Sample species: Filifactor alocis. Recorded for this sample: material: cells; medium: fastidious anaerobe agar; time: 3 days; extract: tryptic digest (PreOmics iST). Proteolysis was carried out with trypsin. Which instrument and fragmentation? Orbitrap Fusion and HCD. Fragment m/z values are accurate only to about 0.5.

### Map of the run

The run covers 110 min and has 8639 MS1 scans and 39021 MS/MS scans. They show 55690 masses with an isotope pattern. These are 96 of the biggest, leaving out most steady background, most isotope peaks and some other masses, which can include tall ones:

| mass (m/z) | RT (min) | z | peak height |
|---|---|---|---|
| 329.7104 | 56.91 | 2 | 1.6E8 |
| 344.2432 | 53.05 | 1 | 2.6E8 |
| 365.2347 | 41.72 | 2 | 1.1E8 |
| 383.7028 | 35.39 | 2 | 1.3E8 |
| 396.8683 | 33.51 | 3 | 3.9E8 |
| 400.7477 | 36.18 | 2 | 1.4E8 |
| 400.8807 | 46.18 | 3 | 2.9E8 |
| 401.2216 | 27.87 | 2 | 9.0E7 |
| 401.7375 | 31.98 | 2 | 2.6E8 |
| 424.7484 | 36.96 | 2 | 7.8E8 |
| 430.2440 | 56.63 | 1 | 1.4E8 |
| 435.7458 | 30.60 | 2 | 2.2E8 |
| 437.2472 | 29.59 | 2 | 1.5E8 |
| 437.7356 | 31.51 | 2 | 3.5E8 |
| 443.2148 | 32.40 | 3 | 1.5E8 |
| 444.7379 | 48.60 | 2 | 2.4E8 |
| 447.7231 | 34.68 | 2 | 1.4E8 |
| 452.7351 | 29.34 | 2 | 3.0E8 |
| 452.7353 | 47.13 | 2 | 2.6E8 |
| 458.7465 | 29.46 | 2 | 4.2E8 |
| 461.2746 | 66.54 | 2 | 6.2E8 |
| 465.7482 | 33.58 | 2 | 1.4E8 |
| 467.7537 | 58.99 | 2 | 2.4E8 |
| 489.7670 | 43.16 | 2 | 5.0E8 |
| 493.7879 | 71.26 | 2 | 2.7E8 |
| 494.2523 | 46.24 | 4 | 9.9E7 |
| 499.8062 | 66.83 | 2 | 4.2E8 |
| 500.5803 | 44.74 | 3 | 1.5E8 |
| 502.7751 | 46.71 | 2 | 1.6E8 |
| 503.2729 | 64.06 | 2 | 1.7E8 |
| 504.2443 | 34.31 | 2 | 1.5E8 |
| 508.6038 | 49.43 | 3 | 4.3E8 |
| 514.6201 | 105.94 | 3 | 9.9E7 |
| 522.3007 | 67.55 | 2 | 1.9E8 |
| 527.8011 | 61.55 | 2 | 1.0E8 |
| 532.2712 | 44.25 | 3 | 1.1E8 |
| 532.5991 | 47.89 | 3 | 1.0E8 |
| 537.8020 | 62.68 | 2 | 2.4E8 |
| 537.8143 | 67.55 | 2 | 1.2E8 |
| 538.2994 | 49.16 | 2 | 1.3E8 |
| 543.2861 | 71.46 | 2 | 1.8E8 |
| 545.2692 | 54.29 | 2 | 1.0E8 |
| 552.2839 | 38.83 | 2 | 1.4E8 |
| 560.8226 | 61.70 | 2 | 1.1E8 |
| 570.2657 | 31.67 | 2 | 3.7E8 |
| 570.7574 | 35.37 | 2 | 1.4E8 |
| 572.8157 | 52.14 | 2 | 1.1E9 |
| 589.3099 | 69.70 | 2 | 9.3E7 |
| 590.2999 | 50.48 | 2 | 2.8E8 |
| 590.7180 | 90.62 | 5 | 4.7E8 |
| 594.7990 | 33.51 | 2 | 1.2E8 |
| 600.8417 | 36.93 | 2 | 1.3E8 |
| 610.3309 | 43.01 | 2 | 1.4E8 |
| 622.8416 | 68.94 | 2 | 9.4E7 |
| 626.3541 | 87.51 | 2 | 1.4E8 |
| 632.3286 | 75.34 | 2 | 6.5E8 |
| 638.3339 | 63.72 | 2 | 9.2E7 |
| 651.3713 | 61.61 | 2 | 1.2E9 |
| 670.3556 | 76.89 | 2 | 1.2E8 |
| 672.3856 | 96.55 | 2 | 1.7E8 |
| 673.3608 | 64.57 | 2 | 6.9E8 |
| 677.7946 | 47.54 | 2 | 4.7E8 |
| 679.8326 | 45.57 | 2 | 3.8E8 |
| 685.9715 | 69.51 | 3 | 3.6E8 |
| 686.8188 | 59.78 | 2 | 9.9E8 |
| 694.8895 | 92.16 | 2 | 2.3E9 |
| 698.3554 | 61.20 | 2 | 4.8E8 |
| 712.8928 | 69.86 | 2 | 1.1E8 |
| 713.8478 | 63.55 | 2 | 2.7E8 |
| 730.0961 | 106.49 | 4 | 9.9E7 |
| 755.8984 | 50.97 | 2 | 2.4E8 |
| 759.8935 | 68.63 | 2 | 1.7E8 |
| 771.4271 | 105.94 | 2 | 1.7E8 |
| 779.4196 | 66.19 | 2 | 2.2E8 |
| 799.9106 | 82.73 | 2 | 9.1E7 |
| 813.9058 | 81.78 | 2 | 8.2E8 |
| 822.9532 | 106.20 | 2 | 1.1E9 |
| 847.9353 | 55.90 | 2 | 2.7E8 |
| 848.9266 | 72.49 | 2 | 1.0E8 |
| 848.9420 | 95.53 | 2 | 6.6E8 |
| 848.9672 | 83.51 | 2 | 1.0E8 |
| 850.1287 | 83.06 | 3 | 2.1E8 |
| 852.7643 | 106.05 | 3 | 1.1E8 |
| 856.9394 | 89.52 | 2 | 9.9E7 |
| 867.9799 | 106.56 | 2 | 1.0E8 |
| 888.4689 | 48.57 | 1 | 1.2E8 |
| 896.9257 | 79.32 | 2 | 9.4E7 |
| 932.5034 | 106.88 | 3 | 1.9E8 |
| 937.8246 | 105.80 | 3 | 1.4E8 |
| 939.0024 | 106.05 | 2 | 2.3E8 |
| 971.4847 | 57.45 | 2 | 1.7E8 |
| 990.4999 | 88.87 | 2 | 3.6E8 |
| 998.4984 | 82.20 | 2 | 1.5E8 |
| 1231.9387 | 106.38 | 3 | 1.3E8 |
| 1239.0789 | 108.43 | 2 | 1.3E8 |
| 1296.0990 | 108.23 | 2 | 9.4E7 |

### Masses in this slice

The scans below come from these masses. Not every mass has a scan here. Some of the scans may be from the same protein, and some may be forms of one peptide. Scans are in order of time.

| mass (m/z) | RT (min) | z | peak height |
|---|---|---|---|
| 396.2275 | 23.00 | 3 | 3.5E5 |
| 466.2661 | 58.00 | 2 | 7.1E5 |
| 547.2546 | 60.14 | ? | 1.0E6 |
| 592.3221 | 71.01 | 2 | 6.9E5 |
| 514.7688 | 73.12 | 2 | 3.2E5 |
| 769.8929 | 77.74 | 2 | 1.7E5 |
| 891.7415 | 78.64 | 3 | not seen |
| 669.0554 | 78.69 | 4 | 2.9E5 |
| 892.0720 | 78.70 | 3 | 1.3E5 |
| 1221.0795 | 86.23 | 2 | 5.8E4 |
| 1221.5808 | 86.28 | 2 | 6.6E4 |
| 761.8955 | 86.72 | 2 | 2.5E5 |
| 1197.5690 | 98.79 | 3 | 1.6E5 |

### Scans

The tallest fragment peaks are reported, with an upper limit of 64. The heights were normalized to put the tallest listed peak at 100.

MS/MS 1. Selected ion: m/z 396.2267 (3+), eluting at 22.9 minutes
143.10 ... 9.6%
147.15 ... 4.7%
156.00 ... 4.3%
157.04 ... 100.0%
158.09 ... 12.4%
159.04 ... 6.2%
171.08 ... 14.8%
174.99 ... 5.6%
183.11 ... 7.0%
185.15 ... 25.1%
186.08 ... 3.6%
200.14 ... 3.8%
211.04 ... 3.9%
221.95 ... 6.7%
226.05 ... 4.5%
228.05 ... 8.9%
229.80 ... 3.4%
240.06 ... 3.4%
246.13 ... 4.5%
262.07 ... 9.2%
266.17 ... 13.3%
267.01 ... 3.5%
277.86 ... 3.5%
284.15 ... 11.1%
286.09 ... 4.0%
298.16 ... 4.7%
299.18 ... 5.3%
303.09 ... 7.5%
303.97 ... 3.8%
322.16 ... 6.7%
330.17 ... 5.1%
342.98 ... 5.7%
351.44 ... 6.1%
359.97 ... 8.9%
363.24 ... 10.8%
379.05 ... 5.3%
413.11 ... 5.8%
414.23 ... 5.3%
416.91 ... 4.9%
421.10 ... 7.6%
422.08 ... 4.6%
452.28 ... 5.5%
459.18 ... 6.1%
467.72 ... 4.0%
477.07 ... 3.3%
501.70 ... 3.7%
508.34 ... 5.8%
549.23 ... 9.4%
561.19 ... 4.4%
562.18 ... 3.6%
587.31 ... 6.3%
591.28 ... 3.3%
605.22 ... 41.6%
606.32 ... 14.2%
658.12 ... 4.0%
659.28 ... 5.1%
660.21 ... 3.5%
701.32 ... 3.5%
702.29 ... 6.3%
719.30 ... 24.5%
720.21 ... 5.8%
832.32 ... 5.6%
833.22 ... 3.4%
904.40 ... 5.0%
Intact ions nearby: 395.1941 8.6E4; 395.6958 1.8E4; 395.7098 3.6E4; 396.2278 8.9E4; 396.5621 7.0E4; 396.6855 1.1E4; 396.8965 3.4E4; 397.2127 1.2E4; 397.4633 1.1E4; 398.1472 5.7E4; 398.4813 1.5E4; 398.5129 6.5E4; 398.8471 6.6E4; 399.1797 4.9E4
Proposed sequence: AIVAINPSHHK
Confidence: 0.99
From: Cytosol non-specific dipeptidase (pepD, D6GRC1)
Annotation: y1 (147.15), a2 (157.04), b2 (185.15), b3-H2O or y2-H2O (266.17), y2 or b3 (284.15), y5++ (303.09), y6++ (359.97), y3 (421.10), y9++ (501.70), y4 (508.34), y10-H2O++ (549.23), y5 (605.22), y5 iso1 (606.32), y6 (719.30), y6 iso1 (720.21), y7 (832.32), y7 iso1 (833.22)

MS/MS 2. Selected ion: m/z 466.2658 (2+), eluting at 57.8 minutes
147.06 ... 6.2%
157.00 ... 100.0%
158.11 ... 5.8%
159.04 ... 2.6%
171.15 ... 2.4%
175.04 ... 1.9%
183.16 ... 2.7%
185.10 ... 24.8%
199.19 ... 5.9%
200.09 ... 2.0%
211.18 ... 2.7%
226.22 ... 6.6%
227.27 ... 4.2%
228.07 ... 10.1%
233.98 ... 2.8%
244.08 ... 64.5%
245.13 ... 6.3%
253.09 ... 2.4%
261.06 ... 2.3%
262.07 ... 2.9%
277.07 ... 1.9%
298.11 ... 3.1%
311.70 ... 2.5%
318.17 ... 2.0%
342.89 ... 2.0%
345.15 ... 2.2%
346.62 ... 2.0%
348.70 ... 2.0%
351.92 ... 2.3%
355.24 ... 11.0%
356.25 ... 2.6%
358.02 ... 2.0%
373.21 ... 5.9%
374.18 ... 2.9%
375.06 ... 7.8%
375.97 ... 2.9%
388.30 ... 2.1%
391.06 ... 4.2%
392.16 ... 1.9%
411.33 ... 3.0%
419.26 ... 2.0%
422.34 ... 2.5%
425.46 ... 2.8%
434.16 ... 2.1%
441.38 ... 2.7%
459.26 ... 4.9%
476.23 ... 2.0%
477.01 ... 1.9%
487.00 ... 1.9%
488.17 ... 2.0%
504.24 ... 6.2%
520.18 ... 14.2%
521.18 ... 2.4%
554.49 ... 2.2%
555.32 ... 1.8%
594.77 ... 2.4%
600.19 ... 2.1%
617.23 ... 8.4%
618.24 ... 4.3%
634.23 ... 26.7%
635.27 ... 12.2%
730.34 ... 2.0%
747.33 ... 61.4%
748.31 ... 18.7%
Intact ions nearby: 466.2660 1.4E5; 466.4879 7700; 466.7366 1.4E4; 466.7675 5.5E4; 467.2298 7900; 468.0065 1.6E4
Proposed sequence: AIINFEPK
Confidence: 0.99
From: Cytosol non-specific dipeptidase (pepD, D6GRC1)
Annotation: y1 (147.06), a2 (157.00), b2 (185.10), y2 (244.08), b3 (298.11), y3 (373.21), y4 (520.18), y4 iso1 (521.18), y5-NH3 (617.23), y5-NH3 iso1 (618.24), y5 (634.23), y5 iso1 (635.27), y6 (747.33), y6 iso1 (748.31)

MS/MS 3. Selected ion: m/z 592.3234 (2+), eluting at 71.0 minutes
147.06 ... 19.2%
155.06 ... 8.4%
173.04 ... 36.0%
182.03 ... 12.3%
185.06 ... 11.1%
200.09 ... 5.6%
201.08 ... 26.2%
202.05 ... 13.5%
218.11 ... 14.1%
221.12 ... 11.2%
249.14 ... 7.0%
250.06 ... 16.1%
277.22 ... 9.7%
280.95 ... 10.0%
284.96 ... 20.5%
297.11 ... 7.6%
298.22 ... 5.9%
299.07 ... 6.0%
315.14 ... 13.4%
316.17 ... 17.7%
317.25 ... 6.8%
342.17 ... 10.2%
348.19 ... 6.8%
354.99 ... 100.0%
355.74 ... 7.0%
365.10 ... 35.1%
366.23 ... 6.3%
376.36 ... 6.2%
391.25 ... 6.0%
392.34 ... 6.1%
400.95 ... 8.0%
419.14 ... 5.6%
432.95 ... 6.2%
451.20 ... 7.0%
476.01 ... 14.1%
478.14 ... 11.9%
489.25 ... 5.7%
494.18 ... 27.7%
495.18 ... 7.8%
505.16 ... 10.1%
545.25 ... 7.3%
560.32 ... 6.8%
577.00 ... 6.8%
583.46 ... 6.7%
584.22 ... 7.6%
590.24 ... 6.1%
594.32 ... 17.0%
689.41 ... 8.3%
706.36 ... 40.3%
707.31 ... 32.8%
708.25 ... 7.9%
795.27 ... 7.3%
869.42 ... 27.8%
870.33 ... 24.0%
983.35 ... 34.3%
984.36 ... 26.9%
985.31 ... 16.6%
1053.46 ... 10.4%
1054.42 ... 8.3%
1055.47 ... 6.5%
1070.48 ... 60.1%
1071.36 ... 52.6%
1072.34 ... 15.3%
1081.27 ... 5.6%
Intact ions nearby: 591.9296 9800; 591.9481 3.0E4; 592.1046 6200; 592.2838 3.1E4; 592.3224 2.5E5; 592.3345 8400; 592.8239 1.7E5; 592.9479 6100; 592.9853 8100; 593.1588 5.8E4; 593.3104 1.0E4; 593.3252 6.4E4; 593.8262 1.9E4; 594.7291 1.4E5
Proposed sequence: ISNYLVEFAK
Confidence: 0.98
From: Cytosol non-specific dipeptidase (pepD, D6GRC1)
Annotation: y1 (147.06), a2 (173.04), y2-H2O (200.09), b2 (201.08), y2 (218.11), b3 (315.14), y3-NH3 (348.19), y3 (365.10), y3 iso1 (366.23), b4 (478.14), y4 (494.18), y4 iso1 (495.18), p-H2O++ (583.46), y6-NH3 (689.41), y6 (706.36), y7 (869.42), y8 (983.35), y8 iso1 (984.36), y9-NH3 (1053.46), y9-NH3 iso1 (1054.42), y9 (1070.48)

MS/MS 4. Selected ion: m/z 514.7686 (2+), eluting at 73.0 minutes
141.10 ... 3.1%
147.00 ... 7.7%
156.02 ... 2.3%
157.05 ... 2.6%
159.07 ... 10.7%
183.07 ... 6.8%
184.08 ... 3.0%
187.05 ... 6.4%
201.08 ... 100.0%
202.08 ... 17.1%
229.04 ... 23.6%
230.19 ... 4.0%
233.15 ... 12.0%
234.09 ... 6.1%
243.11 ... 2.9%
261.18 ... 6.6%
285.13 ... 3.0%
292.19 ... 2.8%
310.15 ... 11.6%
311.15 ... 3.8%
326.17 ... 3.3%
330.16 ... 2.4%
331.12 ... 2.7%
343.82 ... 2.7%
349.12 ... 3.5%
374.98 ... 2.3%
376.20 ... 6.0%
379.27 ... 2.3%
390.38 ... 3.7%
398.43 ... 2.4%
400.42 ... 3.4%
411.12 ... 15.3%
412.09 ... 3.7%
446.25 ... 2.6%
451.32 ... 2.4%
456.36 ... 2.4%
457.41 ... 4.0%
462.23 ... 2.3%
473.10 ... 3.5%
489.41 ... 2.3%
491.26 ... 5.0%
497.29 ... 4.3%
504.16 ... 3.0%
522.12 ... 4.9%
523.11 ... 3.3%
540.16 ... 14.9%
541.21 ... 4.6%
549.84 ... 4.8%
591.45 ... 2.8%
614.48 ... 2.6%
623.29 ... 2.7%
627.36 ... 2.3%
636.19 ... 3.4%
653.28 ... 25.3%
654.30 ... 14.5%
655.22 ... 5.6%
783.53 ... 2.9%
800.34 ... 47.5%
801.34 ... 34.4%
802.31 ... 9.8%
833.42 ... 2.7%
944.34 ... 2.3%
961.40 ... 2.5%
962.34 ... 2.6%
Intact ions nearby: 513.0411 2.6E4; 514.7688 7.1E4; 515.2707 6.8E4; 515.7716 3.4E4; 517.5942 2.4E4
Proposed sequence: DLFLETYK
Confidence: 0.99
From: Cytosol non-specific dipeptidase (pepD, D6GRC1)
Annotation: y1 (147.00), a2 (201.08), b2 (229.04), y2-H2O (292.19), y2 (310.15), b3 (376.20), y3 (411.12), y3 iso1 (412.09), y4-H2O (522.12), y4 (540.16), y4 iso1 (541.21), y5 (653.28), y6 (800.34)

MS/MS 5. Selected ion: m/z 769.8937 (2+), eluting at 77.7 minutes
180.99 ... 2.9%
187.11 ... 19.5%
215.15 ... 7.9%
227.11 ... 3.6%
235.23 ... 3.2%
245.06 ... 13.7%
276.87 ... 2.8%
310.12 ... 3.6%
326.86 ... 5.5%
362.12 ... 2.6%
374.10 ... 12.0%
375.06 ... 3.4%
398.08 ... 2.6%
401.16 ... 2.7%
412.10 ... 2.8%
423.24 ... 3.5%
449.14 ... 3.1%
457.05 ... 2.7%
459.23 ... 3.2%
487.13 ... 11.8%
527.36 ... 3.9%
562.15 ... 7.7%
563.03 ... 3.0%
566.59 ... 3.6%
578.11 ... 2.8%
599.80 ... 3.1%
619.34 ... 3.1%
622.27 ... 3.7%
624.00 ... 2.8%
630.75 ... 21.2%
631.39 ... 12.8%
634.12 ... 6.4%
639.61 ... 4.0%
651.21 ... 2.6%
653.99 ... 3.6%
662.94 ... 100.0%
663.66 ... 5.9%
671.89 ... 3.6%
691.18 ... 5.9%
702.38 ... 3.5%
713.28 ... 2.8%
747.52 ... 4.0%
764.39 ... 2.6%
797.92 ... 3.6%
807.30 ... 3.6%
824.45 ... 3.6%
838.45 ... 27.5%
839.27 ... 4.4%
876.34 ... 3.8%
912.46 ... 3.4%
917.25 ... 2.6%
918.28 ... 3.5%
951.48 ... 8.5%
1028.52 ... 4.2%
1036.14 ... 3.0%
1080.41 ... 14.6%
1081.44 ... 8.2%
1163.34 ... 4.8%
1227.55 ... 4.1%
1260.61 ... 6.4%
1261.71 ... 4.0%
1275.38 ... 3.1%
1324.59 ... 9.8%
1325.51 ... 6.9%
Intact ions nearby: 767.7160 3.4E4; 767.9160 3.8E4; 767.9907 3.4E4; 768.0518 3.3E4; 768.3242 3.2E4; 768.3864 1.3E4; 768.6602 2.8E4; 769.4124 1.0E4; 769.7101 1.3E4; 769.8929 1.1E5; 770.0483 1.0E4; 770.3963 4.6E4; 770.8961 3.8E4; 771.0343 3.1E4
Proposed sequence: TIPM(ox)EIFEISGGTK
Confidence: 0.99
From: Cytosol non-specific dipeptidase (pepD, D6GRC1)
Annotation: a2 (187.11), b2 (215.15), y4 (362.12), y5 (449.14), b4 (459.23), y6 (562.15), y6 iso1 (563.03), y12++ (662.94), y7 (691.18), y8 (838.45), y8 iso1 (839.27), y9 (951.48), y10 (1080.41), y10 iso1 (1081.44), y11 (1227.55), y12 (1324.59), y12 iso1 (1325.51)

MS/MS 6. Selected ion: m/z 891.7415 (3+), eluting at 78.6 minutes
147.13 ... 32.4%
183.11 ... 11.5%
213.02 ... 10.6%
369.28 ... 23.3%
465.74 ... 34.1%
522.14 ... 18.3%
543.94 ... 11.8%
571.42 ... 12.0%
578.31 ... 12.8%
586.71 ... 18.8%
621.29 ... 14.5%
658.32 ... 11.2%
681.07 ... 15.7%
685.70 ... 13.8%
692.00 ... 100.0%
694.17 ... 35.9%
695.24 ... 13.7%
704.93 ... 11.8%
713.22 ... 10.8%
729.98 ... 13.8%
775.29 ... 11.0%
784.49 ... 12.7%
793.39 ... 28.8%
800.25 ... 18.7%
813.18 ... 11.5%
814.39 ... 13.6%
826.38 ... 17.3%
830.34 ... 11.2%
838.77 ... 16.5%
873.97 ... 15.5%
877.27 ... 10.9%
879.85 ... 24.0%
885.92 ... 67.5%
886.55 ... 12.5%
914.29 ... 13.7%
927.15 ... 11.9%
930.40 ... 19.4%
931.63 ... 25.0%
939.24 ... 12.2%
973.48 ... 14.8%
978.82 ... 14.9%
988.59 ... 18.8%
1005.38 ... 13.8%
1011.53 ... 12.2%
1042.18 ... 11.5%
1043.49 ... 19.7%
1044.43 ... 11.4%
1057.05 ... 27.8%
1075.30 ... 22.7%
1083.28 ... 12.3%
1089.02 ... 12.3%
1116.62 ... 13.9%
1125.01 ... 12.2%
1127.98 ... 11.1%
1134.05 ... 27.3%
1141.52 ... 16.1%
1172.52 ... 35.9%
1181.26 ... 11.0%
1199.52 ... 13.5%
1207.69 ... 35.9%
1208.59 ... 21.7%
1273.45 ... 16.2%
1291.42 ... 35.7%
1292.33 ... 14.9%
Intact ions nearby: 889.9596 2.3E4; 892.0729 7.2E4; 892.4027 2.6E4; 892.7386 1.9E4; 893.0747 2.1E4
Proposed sequence: EEDSTHNFDTDPIELHVDGDFIK
Confidence: 0.99
From: Cytosol non-specific dipeptidase (pepD, D6GRC1)
Annotation: y1 (147.13), y8++ (465.74), y4 (522.14), y10++ (586.71), b12-H2O++ (685.70), y12++ (692.00), y6 (694.17), y6 iso1 (695.24), y18+++ (704.93), y7-H2O (775.29), y7 (793.39), b7 (813.18), p-H2O+++ (885.92), y8 (930.40), y9 (1043.49), y9 iso1 (1044.43), b9 (1075.30), b20-H2O++ (1125.01), b20++ (1134.05), y20-H2O++ (1141.52), y10 (1172.52), b21++ (1207.69), b11 (1291.42), b11 iso1 (1292.33)

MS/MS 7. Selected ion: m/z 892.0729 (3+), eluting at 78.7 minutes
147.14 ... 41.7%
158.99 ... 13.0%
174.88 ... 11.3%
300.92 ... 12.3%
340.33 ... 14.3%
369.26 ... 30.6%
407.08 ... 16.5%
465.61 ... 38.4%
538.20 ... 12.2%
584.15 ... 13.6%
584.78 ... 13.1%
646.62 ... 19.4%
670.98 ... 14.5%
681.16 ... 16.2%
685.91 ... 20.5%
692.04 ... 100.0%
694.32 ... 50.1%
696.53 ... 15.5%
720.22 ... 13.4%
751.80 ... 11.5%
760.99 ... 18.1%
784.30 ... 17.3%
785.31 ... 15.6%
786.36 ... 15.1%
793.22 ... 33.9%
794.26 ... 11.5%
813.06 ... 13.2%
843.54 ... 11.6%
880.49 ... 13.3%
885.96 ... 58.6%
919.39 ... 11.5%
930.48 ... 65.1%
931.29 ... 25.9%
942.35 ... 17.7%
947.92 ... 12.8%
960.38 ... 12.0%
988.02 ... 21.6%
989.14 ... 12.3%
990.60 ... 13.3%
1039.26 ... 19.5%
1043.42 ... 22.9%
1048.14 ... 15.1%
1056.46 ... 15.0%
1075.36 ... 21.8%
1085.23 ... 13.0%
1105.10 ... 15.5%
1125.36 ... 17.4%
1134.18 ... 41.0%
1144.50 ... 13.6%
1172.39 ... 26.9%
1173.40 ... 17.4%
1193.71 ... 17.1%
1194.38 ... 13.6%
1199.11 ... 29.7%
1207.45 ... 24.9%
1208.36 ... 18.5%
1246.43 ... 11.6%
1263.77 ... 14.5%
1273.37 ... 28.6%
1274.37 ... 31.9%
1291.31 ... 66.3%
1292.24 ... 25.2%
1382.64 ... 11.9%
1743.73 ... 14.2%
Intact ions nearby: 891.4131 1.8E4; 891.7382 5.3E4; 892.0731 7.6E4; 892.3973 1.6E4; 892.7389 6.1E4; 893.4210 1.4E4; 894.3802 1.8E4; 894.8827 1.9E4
Proposed sequence: EEDSTHNFDTDPIELHVDGDFIK via the M+1 peak
Confidence: 0.99
From: Cytosol non-specific dipeptidase (pepD, D6GRC1)
Annotation: y1 (147.14), y3 or b7++ (407.08), y8++ (465.61), b9++ (538.20), b11++ (646.62), b6-H2O (681.16), b12-H2O++ (685.91), y12++ (692.04), y6 (694.32), b13++ (751.80), y7 (793.22), y7 iso1 (794.26), b7 (813.06), p-H2O+++ (885.96), y8 (930.48), y8 iso1 (931.29), b8-H2O (942.35), b8 (960.38), y17++ (988.02), b17++ (990.60), y9 (1043.42), y18++ (1056.46), b9 (1075.36), b20++ (1134.18), y10 (1172.39), y10 iso1 (1173.40), b21++ (1207.45), b22++ or y22-H2O++ (1263.77), b11-H2O (1273.37), b11 (1291.31), b11 iso1 (1292.24), y12 (1382.64), b15 (1743.73)

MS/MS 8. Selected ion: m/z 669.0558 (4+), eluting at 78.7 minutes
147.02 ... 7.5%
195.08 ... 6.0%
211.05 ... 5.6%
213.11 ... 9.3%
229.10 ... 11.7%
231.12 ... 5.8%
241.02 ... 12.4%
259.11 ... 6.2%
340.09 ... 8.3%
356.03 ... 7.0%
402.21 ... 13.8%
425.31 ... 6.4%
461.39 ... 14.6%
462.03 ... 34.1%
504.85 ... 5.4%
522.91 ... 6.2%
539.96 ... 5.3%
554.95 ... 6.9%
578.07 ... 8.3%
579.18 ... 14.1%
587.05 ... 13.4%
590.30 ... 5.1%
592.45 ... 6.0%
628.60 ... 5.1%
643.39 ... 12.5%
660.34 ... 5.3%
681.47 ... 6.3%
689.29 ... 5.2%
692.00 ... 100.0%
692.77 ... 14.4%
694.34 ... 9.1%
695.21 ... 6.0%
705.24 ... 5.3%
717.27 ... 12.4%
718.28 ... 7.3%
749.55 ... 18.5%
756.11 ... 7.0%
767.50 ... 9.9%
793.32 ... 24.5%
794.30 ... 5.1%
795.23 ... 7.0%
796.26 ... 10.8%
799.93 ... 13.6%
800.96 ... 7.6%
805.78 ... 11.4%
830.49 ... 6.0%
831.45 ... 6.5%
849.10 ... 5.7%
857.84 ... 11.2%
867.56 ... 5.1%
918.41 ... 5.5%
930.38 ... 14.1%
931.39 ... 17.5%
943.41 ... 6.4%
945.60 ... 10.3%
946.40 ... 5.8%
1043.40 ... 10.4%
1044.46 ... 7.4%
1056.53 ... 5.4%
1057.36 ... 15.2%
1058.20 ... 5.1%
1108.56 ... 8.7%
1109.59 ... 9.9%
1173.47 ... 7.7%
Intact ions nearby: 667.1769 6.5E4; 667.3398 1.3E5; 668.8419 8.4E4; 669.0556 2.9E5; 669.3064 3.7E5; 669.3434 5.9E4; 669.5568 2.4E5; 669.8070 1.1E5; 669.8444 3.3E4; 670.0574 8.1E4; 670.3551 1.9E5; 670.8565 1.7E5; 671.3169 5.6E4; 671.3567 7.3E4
The same neutral mass as scan 6, at another charge and at about the same time. Shared peaks include that scan's y1, y6, y7, y8, y9, y10++ and y12++.
Proposed sequence: EEDSTHNFDTDPIELHVDGDFIK
Confidence: 0.99
From: Cytosol non-specific dipeptidase (pepD, D6GRC1)
Annotation: y1 (147.02), b2-H2O (241.02), b2 (259.11), b3-H2O (356.03), y12+++ (462.03), y5 (579.18), y10++ (587.05), y11++ (643.39), y12++ (692.00), y6 (694.34), y13++ (749.55), y20+++ (767.50), y7 (793.32), y7 iso1 (794.30), b7-H2O (795.23), b7-NH3 (796.26), y15++ (857.84), y8 (930.38), y16++ (931.39), y9 (1043.40), y9 iso1 (1044.46), y18++ (1056.53), b9-H2O (1057.36)

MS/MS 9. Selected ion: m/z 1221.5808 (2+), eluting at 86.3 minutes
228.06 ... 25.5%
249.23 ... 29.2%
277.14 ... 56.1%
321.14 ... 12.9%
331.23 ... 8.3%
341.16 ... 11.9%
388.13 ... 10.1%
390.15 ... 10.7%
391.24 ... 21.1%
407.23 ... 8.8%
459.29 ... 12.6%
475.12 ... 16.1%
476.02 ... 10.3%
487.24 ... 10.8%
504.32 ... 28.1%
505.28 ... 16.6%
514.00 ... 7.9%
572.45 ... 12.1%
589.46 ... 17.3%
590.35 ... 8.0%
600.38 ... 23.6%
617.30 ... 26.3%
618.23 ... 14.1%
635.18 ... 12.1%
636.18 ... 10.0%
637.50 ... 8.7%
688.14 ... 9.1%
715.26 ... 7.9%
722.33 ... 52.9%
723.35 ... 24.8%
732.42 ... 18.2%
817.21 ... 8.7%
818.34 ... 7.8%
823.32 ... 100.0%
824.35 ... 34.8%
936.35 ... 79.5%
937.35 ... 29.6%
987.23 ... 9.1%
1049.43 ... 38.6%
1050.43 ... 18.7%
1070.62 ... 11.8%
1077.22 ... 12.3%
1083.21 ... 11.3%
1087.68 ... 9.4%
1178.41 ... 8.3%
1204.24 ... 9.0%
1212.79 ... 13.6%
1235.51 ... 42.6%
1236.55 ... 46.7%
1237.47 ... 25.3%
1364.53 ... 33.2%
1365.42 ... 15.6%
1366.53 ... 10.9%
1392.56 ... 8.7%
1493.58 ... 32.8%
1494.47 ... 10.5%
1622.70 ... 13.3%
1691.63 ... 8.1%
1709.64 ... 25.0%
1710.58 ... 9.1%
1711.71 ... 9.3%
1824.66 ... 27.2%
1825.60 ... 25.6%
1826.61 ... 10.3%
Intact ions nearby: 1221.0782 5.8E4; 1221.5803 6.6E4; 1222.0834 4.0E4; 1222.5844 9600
Proposed sequence: YLINIDSEEEGELLTSC(cam)SGGVR via the M+1 peak
Confidence: 0.99
From: Cytosol non-specific dipeptidase (pepD, D6GRC1)
Annotation: b2 (277.14), y3 (331.23), y4 (388.13), b3 (390.15), y5 (475.12), b4-NH3 (487.24), b4 (504.32), b5-NH3 (600.38), b5 (617.30), y6 (635.18), b6-NH3 (715.26), y7 (722.33), y7 iso1 (723.35), b6 (732.42), y8 (823.32), y8 iso1 (824.35), y9 (936.35), y9 iso1 (937.35), y10 (1049.43), y10 iso1 (1050.43), y20++ (1083.21), y11 or a10 (1178.41), y12 (1235.51), y13 (1364.53), y13 iso1 (1365.42), b12 (1392.56), y14 (1493.58), y14 iso1 (1494.47), y15 (1622.70), y16-H2O (1691.63), y16 (1709.64), y16 iso1 (1710.58), y17 (1824.66), y17 iso1 (1825.60)

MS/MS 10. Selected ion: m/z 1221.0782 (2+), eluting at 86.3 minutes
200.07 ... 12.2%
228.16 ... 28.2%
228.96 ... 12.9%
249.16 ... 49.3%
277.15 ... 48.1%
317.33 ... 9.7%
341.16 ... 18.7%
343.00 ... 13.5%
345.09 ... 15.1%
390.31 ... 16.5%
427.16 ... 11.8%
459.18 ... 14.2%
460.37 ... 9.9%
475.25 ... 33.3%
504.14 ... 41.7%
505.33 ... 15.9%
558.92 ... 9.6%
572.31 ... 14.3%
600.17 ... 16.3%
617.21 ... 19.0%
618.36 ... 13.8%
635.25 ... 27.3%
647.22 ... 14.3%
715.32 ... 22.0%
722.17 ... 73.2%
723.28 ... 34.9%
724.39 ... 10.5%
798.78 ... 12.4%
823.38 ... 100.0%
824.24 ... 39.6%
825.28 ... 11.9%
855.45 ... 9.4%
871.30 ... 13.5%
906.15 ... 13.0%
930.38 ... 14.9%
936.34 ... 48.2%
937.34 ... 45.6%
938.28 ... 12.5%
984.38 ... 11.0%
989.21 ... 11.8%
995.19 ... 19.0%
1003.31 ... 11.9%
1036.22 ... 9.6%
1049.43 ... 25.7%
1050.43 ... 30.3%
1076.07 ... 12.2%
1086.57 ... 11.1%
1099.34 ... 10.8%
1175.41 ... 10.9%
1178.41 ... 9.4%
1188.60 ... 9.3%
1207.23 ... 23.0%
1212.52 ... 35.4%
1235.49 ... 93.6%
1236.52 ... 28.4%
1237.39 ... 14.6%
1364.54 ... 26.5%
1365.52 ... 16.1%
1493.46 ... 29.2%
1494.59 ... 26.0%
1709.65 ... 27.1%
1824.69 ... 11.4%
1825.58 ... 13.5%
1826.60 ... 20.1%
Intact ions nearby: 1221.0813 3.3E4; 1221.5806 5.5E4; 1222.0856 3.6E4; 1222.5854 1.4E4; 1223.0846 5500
Proposed sequence: YLINIDSEEEGELLTSC(cam)SGGVR
Confidence: 0.99
From: Cytosol non-specific dipeptidase (pepD, D6GRC1)
Annotation: a2 (249.16), b2 (277.15), y5 (475.25), b4 (504.14), b4 iso1 (505.33), b5-NH3 (600.17), b5 or y6-H2O (617.21), y6 (635.25), b6-NH3 (715.32), y7 (722.17), y7 iso1 (723.28), y8 (823.38), y8 iso1 (824.24), y16++ (855.45), b8-H2O (930.38), y9 (936.34), y10 (1049.43), y11 or a10 (1178.41), y12 (1235.49), y12 iso1 (1236.52), y13 (1364.54), y13 iso1 (1365.52), y14 (1493.46), y14 iso1 (1494.59), y16 (1709.65), y17 (1824.69), y17 iso1 (1825.58)

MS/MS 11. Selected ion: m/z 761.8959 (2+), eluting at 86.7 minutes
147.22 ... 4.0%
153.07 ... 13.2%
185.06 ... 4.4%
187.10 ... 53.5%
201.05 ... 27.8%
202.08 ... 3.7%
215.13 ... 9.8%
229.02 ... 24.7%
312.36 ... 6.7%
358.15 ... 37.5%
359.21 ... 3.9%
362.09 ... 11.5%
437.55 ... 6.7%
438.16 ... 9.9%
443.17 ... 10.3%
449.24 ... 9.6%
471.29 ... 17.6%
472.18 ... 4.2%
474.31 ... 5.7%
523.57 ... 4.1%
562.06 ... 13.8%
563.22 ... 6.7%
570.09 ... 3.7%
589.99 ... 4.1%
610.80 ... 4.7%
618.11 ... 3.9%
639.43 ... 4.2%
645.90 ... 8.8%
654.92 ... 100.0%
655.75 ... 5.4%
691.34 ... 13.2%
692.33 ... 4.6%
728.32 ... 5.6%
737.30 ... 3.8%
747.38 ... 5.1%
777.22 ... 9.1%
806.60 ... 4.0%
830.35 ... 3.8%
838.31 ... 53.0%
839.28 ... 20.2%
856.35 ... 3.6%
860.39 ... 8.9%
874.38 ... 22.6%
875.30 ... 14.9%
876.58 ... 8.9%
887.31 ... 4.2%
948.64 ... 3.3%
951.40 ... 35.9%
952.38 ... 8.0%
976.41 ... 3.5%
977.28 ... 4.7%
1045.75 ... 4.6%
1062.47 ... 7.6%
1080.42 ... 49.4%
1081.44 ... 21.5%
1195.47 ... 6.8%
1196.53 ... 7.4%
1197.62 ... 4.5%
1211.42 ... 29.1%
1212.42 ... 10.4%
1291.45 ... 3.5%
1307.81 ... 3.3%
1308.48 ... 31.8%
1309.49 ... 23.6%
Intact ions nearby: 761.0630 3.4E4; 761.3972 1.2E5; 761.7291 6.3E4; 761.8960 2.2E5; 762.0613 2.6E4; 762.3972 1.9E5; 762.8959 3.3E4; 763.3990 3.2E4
Against scan 5, the neutral mass is about 16.00 Da lighter. The peaks in common include that scan's b2, y4, y5, y6, y7, y8, y9 and y10. Moved by the same mass, divided by the ion's charge: that scan's b4 to 443.17, y11 to 1211.42, y12 to 1308.48, y12++ to 654.92.
Proposed sequence: TIPMEIFEISGGTK
Confidence: 0.99
From: Cytosol non-specific dipeptidase (pepD, D6GRC1)
Annotation: y1 (147.22), a2 (187.10), b2 (215.13), y4 (362.09), b4 (443.17), y5 (449.24), y6 (562.06), y6 iso1 (563.22), y12-H2O++ (645.90), y12++ (654.92), y7 (691.34), y7 iso1 (692.33), y8 (838.31), y8 iso1 (839.28), y9 (951.40), y9 iso1 (952.38), y10-H2O (1062.47), y10 (1080.42), y10 iso1 (1081.44), y11 (1211.42), y11 iso1 (1212.42), y12-NH3 (1291.45), y12 (1308.48), y12 iso1 (1309.49)

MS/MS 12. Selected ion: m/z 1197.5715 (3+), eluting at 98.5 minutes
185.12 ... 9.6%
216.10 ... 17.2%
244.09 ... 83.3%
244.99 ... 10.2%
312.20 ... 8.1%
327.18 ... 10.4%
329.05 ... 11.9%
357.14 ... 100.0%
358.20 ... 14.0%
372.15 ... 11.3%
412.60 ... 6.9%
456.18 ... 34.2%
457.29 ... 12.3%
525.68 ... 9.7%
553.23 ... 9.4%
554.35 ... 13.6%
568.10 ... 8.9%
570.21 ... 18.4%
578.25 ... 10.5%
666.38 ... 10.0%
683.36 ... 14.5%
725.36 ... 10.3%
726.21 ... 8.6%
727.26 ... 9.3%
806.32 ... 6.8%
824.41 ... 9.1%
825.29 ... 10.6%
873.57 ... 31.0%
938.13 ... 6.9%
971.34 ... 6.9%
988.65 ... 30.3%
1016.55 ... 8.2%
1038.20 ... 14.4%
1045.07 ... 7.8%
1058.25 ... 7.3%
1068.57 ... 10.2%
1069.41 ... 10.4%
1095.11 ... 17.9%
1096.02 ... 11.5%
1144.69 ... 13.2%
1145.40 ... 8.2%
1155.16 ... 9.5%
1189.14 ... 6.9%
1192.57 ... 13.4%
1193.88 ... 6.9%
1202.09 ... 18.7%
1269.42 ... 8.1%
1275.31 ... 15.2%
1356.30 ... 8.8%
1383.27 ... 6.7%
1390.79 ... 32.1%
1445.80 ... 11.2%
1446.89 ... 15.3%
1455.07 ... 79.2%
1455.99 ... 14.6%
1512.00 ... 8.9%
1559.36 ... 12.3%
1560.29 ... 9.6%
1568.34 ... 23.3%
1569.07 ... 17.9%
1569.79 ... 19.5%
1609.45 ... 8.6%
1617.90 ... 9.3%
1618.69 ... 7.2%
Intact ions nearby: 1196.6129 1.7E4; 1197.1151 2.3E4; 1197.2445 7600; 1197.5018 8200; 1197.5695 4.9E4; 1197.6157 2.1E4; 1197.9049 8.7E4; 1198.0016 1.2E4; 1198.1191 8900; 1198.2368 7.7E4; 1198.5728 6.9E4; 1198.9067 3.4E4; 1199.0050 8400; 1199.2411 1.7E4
Proposed sequence: NELVNIEDDFNVNVTEPIEHNSPFVFSENTK
Confidence: 0.99
From: Cytosol non-specific dipeptidase (pepD, D6GRC1)
Annotation: a2 (216.10), b2 (244.09), b3 (357.14), b3 iso1 (358.20), y7++ (412.60), b4 (456.18), b4 iso1 (457.29), b5-NH3 (553.23), b5 (570.21), y5 (578.25), b6-NH3 (666.38), b6 (683.36), y6 (725.36), y7-H2O (806.32), y7 (824.41), y15++ (873.57), y16++ (938.13), y8 (971.34), y17++ (988.65), y18++ (1038.20), y9 (1068.57), y19++ (1095.11), y20++ (1144.69), y21-H2O++ (1192.57), y22++ (1275.31), y25-H2O++ (1445.80), y25++ (1455.07), y27-H2O++ (1559.36), y27++ (1568.34), y28++ (1617.90)

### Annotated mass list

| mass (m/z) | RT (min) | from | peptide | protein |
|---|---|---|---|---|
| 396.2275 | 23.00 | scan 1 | AIVAINPSHHK | pepD |
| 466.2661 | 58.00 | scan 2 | AIINFEPK | pepD |
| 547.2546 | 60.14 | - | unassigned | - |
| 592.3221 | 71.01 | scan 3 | ISNYLVEFAK | pepD |
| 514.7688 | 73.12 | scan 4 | DLFLETYK | pepD |
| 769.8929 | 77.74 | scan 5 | TIPM(ox)EIFEISGGTK | pepD |
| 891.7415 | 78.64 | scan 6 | EEDSTHNFDTDPIELHVDGDFIK | pepD |
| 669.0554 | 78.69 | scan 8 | EEDSTHNFDTDPIELHVDGDFIK | pepD |
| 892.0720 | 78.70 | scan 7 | EEDSTHNFDTDPIELHVDGDFIK via the M+1 peak | pepD |
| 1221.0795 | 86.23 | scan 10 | YLINIDSEEEGELLTSC(cam)SGGVR | pepD |
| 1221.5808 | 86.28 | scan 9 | YLINIDSEEEGELLTSC(cam)SGGVR via the M+1 peak | pepD |
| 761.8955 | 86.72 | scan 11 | TIPMEIFEISGGTK | pepD |
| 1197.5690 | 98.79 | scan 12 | NELVNIEDDFNVNVTEPIEHNSPFVFSENTK | pepD |

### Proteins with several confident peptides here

- Scans 1, 2, 3, 4, 5, 6, 7, 8, 9, 10, 11 and 12: 8 peptides of Cytosol non-specific dipeptidase (pepD, D6GRC1). These scans cover residues 2-9, 31-40, 83-105, 163-184, 240-253, 263-273, 288-318 and 410-417 of its 488 residues.